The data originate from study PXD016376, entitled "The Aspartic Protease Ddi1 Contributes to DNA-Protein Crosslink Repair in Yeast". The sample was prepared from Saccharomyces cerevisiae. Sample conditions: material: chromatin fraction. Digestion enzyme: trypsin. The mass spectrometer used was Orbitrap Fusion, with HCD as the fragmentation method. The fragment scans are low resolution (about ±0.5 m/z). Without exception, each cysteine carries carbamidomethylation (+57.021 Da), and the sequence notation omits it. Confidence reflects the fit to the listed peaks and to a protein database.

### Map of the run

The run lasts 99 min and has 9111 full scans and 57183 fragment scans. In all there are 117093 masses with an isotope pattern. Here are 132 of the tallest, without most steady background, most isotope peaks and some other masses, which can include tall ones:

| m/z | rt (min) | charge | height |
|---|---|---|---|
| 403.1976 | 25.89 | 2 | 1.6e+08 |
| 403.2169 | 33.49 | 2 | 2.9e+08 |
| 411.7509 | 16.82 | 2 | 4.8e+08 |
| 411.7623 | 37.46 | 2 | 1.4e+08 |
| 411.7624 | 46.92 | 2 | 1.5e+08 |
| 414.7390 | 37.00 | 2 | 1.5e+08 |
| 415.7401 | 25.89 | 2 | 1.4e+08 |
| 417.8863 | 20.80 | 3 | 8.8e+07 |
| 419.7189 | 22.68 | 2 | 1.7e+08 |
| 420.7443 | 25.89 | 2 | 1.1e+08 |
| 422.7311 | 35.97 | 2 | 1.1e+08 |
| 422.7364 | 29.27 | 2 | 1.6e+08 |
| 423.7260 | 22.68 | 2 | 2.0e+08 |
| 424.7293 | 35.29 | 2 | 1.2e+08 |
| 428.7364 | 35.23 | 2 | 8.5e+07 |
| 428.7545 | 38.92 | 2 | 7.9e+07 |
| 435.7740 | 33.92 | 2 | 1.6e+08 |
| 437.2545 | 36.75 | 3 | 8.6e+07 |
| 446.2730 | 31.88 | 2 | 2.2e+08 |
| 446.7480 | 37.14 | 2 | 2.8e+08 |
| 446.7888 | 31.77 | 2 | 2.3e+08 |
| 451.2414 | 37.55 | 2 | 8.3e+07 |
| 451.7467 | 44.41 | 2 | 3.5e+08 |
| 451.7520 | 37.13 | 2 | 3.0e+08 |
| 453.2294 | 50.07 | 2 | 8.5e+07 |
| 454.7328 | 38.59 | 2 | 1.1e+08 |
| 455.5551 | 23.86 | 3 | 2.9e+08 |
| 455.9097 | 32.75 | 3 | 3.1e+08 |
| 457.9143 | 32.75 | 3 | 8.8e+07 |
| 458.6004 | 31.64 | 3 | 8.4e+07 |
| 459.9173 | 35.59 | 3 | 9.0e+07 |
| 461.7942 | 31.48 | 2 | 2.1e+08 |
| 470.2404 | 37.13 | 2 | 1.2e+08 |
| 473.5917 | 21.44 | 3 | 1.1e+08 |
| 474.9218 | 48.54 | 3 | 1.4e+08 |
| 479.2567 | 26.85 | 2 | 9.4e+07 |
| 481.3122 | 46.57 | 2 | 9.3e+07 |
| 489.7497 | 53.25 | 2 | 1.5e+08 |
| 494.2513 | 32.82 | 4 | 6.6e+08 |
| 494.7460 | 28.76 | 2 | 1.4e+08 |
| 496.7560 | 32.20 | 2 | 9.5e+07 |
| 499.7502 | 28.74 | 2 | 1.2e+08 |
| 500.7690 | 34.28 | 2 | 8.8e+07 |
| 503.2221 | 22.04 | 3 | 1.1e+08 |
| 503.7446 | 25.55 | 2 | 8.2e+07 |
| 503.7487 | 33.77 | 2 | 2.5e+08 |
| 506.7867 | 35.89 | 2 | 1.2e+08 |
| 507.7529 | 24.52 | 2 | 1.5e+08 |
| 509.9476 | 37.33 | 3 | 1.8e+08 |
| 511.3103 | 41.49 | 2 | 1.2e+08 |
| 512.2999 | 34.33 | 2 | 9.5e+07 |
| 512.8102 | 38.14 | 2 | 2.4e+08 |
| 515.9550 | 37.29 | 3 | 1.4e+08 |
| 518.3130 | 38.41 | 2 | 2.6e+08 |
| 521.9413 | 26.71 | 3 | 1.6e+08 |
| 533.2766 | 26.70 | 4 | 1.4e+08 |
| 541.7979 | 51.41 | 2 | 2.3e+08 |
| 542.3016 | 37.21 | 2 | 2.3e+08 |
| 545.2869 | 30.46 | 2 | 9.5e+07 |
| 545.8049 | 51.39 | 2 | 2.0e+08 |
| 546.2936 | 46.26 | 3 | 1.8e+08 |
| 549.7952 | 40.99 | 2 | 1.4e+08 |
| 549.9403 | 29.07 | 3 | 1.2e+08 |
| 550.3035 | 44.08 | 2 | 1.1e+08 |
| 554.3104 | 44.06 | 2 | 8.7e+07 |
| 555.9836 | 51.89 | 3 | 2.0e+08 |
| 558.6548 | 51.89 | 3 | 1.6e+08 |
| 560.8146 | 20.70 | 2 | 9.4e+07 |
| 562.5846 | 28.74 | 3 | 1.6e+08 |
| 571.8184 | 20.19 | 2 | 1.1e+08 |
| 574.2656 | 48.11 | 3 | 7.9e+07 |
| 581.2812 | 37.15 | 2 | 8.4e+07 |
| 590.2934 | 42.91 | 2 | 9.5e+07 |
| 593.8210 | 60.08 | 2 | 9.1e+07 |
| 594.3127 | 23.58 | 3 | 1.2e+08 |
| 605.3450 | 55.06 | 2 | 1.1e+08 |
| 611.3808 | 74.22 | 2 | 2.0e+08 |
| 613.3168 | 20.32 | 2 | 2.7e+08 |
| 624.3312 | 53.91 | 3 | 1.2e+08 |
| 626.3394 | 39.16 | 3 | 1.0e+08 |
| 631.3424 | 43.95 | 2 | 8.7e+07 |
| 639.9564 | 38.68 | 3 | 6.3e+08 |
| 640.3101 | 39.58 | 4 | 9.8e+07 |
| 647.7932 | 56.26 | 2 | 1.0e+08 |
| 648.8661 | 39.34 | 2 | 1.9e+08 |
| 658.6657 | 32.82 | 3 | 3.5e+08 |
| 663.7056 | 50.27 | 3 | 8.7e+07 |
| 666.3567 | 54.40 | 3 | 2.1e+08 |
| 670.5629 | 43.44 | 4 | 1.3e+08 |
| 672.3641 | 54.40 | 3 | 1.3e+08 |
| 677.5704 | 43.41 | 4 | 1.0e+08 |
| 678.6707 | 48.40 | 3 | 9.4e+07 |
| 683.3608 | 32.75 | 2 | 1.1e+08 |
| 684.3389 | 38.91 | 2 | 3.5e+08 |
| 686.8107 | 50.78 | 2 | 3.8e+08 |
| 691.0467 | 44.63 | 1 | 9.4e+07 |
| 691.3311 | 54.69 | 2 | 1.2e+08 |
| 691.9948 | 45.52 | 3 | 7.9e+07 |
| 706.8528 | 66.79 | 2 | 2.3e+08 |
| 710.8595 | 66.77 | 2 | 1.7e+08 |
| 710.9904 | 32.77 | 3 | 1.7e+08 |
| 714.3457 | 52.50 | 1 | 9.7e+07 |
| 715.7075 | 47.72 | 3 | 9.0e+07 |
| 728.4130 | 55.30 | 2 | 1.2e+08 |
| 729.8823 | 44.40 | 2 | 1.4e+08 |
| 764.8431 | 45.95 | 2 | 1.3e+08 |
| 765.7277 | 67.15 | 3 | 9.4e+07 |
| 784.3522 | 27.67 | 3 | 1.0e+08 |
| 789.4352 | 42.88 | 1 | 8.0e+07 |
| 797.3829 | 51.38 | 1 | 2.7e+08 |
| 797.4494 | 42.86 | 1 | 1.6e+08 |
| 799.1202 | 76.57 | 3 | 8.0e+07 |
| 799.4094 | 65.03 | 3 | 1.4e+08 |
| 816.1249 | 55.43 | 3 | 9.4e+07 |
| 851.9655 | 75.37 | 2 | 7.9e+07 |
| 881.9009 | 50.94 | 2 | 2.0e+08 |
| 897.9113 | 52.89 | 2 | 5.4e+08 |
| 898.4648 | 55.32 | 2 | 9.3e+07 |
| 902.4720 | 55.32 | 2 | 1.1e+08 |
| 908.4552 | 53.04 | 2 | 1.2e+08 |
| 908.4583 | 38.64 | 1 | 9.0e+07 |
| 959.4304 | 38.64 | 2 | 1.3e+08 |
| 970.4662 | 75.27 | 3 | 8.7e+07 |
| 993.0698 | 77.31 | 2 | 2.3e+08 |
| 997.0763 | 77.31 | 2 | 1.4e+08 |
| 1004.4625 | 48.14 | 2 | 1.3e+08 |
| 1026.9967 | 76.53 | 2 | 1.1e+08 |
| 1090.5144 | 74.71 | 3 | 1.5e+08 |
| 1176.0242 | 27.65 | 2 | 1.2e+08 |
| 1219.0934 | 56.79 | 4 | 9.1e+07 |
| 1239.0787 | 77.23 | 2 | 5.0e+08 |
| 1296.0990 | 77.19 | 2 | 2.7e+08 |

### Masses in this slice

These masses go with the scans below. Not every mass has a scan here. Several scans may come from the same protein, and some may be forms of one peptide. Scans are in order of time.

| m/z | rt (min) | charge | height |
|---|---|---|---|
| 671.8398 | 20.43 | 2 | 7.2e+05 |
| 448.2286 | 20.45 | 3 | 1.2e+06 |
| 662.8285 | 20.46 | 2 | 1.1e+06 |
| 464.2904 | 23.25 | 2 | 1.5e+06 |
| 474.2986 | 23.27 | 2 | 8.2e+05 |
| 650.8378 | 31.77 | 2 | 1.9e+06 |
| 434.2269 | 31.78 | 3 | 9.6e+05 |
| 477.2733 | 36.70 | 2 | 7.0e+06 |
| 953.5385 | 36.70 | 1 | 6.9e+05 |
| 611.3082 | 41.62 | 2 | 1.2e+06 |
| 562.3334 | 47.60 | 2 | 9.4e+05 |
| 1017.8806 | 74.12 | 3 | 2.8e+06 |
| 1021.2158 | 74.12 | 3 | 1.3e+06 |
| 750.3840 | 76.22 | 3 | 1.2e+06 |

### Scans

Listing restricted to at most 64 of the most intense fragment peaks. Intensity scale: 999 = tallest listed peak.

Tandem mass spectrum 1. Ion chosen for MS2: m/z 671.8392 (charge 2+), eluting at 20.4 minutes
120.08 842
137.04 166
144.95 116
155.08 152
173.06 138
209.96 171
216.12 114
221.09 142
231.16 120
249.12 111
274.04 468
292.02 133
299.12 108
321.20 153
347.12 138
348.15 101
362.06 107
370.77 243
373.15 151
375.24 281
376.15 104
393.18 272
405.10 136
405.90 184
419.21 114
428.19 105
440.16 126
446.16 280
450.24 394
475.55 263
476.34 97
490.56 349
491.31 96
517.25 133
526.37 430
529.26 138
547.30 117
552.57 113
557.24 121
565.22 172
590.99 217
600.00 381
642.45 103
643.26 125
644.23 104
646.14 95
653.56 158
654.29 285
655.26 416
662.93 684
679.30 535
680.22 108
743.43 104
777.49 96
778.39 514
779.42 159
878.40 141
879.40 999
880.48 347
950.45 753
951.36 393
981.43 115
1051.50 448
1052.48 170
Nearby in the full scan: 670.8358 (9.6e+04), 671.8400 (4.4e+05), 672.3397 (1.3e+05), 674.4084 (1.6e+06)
Ion assignments: 879.40 y7 | 120.08 imm F | 950.45 y8 | 662.93 parent-H2O++ | 679.30 y5 | 778.39 y6 | 274.04 b3-H2O | 1051.50 y9 | 526.37 y9++ | 450.24 y3 | 951.36 y8 isotope | 600.00 y10++ | 880.48 y7 isotope | 446.16 b5-H2O | 393.18 b4 | 565.22 y4 or b6 | 1052.48 y9 isotope | 137.04 y1-H2O | 779.42 y6 isotope | 321.20 y2 | 155.08 y1 | 292.02 b3 | 440.16 y7++ | 643.26 y11++ | 547.30 y4-H2O or b6-H2O | 144.95 b2 | 680.22 y5 isotope
Peptide candidates:
  GSFTATVNDER[+10.0083]K[+8.0142] | confident

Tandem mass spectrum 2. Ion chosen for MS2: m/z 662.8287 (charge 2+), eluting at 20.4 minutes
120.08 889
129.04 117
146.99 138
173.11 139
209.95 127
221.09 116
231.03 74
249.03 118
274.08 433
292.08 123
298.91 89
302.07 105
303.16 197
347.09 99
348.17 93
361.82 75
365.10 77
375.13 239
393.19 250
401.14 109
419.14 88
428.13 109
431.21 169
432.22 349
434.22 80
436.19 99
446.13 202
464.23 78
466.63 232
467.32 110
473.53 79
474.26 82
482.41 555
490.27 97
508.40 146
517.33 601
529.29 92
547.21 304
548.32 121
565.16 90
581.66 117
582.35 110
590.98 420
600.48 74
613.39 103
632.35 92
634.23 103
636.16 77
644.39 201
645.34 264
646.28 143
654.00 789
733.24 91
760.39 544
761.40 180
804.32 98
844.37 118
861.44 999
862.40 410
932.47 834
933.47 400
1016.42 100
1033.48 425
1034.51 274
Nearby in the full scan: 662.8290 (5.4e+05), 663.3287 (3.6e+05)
Compared with scan 1, the neutral mass is about 18.02 Da lighter. Recurring here: that scan's b3 and b4. Shifted by that mass, divided by the ion's charge: scan 1's y2 to 303.16, y3 to 432.22, y6 to 760.39, y7 to 861.44, y7++ to 431.21.
Ion assignments: 861.44 y7 | 120.08 imm F | 932.47 y8 | 654.00 parent-H2O++ | 517.33 y9++ | 760.39 y6 | 274.08 b3-H2O | 1033.48 y9 | 590.98 y10++ | 862.40 y7 isotope | 933.47 y8 isotope | 432.22 y3 | 547.21 y4 | 1034.51 y9 isotope | 393.19 b4 | 375.13 b4-H2O | 446.13 b5-H2O | 303.16 y2 | 761.40 y6 isotope | 431.21 y7++ | 146.99 y1 | 292.08 b3 | 548.32 y4 isotope | 844.37 y7-NH3 | 129.04 y1-H2O | 436.19 a5 | 529.29 y4-H2O | 565.16 b6 | 464.23 b5 | 365.10 a4
Peptide candidates:
  GSFTATVNDERK | confident

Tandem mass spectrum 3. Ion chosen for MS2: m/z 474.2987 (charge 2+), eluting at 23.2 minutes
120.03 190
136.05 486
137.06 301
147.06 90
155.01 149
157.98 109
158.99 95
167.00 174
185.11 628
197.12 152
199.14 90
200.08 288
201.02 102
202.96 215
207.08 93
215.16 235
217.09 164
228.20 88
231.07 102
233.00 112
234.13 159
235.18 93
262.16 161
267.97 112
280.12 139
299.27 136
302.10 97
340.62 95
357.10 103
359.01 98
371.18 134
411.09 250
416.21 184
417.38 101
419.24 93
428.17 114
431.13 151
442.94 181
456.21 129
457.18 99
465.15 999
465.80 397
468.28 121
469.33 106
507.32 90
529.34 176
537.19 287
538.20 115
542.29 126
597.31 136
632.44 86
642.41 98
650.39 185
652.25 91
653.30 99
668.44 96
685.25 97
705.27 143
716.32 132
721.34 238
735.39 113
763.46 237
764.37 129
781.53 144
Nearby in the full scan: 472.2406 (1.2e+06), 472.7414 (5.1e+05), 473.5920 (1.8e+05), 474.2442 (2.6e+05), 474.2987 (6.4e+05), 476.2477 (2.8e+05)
Ion assignments: 465.15 parent-H2O++ | 185.11 y1 | 537.19 b4 | 763.46 b6 | 650.39 b5 | 262.16 b2-H2O | 781.53 y6 | 280.12 b2 | 764.37 b6 isotope | 538.20 b4 isotope | 668.44 y5
Peptide candidates:
  R[+10.0083]LQEILR[+10.0083] | confident

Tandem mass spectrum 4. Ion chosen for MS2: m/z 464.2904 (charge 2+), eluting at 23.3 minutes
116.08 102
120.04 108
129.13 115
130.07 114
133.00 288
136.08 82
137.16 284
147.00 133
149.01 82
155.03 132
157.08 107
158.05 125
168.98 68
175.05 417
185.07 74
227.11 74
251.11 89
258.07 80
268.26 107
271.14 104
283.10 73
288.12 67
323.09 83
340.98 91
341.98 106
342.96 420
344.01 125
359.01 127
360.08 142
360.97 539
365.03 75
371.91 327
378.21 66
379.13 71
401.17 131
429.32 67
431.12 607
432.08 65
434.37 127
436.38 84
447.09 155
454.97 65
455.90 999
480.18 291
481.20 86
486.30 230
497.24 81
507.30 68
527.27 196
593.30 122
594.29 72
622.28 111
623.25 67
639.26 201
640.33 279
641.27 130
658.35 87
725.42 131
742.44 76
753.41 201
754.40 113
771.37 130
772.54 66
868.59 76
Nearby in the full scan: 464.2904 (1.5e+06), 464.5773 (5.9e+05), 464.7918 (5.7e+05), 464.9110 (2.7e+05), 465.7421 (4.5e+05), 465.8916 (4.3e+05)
Ion assignments: 175.05 y1 | 640.33 b5 | 753.41 b6 | 527.27 b4 | 401.17 y3 | 725.42 a6 | 771.37 y6 | 158.05 y1-NH3 | 129.13 a1 | 622.28 b5-H2O | 157.08 y1-H2O | 271.14 y2-NH3 | 658.35 y5 | 288.12 y2 | 772.54 y6 isotope
Peptide candidates:
  RLQEILR | confident

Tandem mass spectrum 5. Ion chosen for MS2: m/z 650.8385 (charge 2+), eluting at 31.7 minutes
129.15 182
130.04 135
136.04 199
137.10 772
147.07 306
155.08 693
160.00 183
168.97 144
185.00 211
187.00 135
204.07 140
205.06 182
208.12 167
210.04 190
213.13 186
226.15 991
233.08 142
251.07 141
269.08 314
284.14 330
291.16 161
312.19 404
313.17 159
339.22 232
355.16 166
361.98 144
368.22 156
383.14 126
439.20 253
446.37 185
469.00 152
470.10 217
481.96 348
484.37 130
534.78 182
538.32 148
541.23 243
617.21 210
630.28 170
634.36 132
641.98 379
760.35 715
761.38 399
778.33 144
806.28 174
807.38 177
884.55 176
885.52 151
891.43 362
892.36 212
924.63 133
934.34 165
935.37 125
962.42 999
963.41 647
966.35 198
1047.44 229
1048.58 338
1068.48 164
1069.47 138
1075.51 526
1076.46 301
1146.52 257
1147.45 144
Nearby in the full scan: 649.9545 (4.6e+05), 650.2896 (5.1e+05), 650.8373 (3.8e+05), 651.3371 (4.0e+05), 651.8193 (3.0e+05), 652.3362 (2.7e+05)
Ion assignments: 962.42 b8 | 226.15 y2 or a2 | 137.10 y1-H2O | 760.35 b6 | 155.08 y1 | 963.41 b8 isotope | 1075.51 b9 | 761.38 b6 isotope | 641.98 parent-H2O++ | 891.43 b7 | 481.96 b8++ | 1076.46 b9 isotope | 1146.52 b10 | 541.23 y5 | 339.22 y3 | 1047.44 y9 | 892.36 b7 isotope | 136.04 imm Y | 446.37 b7++ | 208.12 y2-H2O | 355.16 a3 | 1147.45 b10 isotope | 383.14 b3
Peptide candidates:
  R[+10.0083]SEYVDMAIAK[+8.0142] | confident

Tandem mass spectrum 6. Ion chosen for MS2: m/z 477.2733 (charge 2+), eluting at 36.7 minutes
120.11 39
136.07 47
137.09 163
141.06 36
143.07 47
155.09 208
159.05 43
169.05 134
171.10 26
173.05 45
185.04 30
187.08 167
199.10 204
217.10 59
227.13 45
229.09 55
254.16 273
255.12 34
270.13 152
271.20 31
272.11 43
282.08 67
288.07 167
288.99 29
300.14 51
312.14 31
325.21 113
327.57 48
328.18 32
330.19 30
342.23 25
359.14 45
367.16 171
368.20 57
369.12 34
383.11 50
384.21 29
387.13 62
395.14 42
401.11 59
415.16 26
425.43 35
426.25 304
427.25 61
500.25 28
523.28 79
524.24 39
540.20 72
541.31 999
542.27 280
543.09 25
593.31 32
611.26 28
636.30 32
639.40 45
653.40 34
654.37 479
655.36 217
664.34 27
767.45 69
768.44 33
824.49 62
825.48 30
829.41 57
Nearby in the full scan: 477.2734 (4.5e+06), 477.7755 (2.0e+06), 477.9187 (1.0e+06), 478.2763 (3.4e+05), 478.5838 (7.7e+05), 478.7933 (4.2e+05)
Ion assignments: 541.31 y5 | 654.37 y6 | 426.25 y4 | 542.27 y5 isotope | 254.16 y2 | 655.36 y6 isotope | 155.09 y1 | 187.08 b2 | 137.09 y1-H2O | 169.05 b2-H2O | 325.21 y3 | 523.28 y5-H2O | 767.45 y7 | 282.08 b3-H2O | 824.49 y8 | 427.25 y4 isotope | 300.14 b3 | 272.11 a3 | 159.05 a2 | 395.14 b4-H2O | 768.44 y7 isotope | 636.30 y6-H2O | 825.48 y8 isotope | 500.25 a5 | 611.26 b6-H2O
Peptide candidates:
  EGLIDTAVK[+8.0142] | confident

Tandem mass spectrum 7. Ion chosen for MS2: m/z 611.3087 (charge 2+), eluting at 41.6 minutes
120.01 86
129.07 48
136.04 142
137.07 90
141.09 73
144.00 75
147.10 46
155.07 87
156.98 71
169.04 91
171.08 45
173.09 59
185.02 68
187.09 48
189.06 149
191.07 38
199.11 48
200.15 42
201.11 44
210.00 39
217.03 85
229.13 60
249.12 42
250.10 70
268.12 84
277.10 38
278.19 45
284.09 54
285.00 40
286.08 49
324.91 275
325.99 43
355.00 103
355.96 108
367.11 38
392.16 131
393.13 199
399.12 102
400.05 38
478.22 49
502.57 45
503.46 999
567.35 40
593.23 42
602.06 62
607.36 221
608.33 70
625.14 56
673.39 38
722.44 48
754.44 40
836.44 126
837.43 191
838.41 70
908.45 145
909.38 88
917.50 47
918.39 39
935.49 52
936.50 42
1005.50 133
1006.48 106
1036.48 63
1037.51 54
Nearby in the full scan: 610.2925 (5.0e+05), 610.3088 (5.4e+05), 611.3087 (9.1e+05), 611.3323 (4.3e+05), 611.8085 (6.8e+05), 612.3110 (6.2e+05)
Ion assignments: 503.46 y9++ | 607.36 y5 | 837.43 y7 | 189.06 a2 | 908.45 y8 | 1005.50 y9 | 1006.48 y9 isotope | 909.38 y8 isotope | 155.07 y1 | 217.03 b2 | 268.12 y2 | 608.33 y5 isotope | 838.41 y7 isotope | 250.10 y2-H2O | 286.08 a3 | 722.44 y6 | 199.11 b2-H2O | 367.11 b4-H2O
Peptide candidates:
  DTPADDPELLK[+8.0142] | confident

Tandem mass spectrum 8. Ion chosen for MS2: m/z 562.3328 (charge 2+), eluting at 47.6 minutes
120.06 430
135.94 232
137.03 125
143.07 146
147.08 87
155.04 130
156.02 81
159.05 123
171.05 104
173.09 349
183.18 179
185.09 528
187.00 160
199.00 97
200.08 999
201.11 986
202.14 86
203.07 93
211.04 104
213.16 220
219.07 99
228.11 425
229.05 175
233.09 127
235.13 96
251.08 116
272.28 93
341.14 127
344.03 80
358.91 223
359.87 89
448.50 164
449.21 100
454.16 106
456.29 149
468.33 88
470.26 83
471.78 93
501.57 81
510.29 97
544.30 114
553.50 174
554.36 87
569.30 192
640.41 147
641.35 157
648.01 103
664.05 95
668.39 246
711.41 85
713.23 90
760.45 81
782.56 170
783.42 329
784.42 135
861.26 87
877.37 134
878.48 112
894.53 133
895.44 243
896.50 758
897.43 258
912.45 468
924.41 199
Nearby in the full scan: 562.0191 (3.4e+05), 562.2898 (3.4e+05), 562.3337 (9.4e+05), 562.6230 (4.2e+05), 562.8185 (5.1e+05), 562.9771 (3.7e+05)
Ion assignments: 200.08 a2 | 896.50 y7 | 120.06 imm F | 228.11 b2 | 783.42 y6 | 897.43 y7 isotope | 668.39 y5 | 553.50 parent-H2O++ | 456.29 b4 | 784.42 y6 isotope | 155.04 y1 | 341.14 b3 | 211.04 b2-NH3 | 468.33 y3
Peptide candidates:
  NILDTVFR[+10.0083]K[+8.0142] | confident

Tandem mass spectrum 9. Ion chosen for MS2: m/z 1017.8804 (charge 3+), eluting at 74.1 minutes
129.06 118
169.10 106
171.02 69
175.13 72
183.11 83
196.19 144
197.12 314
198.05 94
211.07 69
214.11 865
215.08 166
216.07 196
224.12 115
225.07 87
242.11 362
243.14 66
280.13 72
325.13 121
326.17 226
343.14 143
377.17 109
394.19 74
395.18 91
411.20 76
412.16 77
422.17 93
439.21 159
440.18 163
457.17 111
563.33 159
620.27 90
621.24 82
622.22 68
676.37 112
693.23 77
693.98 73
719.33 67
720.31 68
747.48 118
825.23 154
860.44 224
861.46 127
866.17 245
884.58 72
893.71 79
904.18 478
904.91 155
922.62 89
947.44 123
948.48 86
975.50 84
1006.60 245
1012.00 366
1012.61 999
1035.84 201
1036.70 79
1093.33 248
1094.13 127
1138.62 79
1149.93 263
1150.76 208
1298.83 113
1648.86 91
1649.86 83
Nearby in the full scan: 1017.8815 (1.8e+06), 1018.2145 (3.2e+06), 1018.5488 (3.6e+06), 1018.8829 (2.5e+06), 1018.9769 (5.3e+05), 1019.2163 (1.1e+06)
Ion assignments: 214.11 a2 | 904.18 y26+++ | 1012.00 parent-H2O+++ | 242.11 b2 | 1149.93 y22++ | 1093.33 y21++ | 326.17 b3-NH3 | 860.44 y8 | 1035.84 y20++ | 440.18 b4-NH3 | 563.33 y5 | 439.21 b4-H2O | 825.23 y16++ | 343.14 b3 | 861.46 y8 isotope | 325.13 b3-H2O | 747.48 y7 | 224.12 b2-H2O | 676.37 y6 | 457.17 b4 | 1648.86 y16 | 975.50 y9 | 1649.86 y16 isotope | 1138.62 y10 | 893.71 y17++ | 884.58 y17-H2O++ | 175.13 y1
Peptide candidates:
  QITNPTVLDNLGHPVSGGLYDLALGAFLR | confident

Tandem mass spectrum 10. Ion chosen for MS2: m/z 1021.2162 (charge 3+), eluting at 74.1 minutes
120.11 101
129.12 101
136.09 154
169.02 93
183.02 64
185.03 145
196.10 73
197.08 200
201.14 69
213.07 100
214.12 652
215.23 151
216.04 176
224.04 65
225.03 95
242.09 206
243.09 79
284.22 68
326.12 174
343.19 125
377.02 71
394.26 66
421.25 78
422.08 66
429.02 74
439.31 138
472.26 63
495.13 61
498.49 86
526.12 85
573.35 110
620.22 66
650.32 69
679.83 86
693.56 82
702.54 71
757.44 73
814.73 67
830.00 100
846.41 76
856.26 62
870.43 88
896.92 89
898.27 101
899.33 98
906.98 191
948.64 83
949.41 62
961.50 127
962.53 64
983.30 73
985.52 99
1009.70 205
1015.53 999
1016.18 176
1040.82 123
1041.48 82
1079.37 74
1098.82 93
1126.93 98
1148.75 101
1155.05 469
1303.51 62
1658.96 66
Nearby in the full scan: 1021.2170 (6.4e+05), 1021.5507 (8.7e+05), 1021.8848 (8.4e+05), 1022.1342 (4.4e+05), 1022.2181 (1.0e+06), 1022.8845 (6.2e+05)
Against scan 9, the neutral mass is about 10.01 Da heavier. The peaks in common include that scan's b2 and b3. Shifted by that mass: that scan's y1 to 185.03, y5 to 573.35, y7 to 757.44, y8 to 870.43, y9 to 985.52.
Ion assignments: 1015.53 parent-H2O+++ | 214.12 a2 | 1155.05 y22++ | 242.09 b2 | 326.12 b3-NH3 | 136.09 imm Y | 185.03 y1 | 343.19 b3 | 1040.82 y20++ | 573.35 y5 | 1148.75 y10 | 120.11 imm F | 898.27 y17++ | 830.00 y16++ | 985.52 y9 | 225.03 b2-NH3 | 870.43 y8 | 948.64 b19-H2O++ | 757.44 y7 | 702.54 b13++ | 1658.96 y16 | 224.04 b2-H2O | 1303.51 y25++
Peptide candidates:
  QITNPTVLDNLGHPVSGGLYDLALGAFLR[+10.0083] | confident

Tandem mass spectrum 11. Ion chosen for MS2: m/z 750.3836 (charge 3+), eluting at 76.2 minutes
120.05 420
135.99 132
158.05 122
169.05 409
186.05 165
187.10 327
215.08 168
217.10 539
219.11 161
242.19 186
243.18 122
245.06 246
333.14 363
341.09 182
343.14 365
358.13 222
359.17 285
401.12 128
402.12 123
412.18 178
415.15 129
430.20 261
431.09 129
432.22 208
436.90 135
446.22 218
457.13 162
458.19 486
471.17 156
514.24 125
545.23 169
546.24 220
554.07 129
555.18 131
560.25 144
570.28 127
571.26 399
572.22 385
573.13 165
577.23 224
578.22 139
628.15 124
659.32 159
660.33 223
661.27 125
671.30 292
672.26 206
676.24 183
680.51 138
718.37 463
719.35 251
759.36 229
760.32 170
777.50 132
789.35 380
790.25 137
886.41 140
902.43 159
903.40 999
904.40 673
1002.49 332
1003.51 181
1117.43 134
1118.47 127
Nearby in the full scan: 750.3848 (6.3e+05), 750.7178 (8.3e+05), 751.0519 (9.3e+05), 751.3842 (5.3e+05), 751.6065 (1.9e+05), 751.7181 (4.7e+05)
Ion assignments: 903.40 y8 | 904.40 y8 isotope | 217.10 a2 | 458.19 y4 | 718.37 y6 | 120.05 imm F | 571.26 y5 | 789.35 y7 | 343.14 y3 | 1002.49 y9 | 359.17 b3 | 430.20 b4 | 719.35 y6 isotope | 245.06 b2 | 759.36 b7-H2O | 577.23 b5 | 676.24 b6 | 341.09 b3-H2O | 1003.51 y9 isotope | 412.18 b4-H2O | 659.32 b6-NH3 | 560.25 b5-NH3 | 886.41 y8-NH3 | 680.51 y12++ | 790.25 y7 isotope | 1117.43 y10 | 777.50 b7
Peptide candidates:
  LMNAFVTIQNDVNAFIDSTK[+8.0142] | confident

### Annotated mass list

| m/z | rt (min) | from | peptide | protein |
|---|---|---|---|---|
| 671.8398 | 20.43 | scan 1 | GSFTATVNDER[+10.0083]K[+8.0142] | RPA190 |
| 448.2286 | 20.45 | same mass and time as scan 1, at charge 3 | GSFTATVNDER[+10.0083]K[+8.0142] | RPA190 |
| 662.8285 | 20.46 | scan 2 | GSFTATVNDERK | RPA190 |
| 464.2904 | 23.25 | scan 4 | RLQEILR | RPA190 |
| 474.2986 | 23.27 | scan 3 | R[+10.0083]LQEILR[+10.0083] | RPA190 |
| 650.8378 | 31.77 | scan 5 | R[+10.0083]SEYVDMAIAK[+8.0142] | RPA190 |
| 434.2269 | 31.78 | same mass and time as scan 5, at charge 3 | R[+10.0083]SEYVDMAIAK[+8.0142] | RPA190 |
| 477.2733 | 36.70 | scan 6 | EGLIDTAVK[+8.0142] | RPA190 (or a close relative) |
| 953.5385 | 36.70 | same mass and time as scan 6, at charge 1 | EGLIDTAVK[+8.0142] | RPA190 (or a close relative) |
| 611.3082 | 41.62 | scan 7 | DTPADDPELLK[+8.0142] | RPA190 |
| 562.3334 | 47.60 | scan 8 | NILDTVFR[+10.0083]K[+8.0142] | RPA190 |
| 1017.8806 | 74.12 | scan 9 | QITNPTVLDNLGHPVSGGLYDLALGAFLR | RPA190 |
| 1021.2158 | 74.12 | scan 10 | QITNPTVLDNLGHPVSGGLYDLALGAFLR[+10.0083] | RPA190 |
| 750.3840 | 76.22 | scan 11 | LMNAFVTIQNDVNAFIDSTK[+8.0142] | RPA190 |

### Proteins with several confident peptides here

- Scans 1, 2, 3, 4, 5, 6, 7, 8, 9, 10 and 11: 8 peptides of DNA-directed RNA polymerase I subunit RPA190 (RPA190, P10964). These scans cover residues 31-59, 185-195, 206-217, 322-330, 423-442, 867-884 and 1004-1012 of its 1664 residues. 1 of the peptides could also come from a close relative.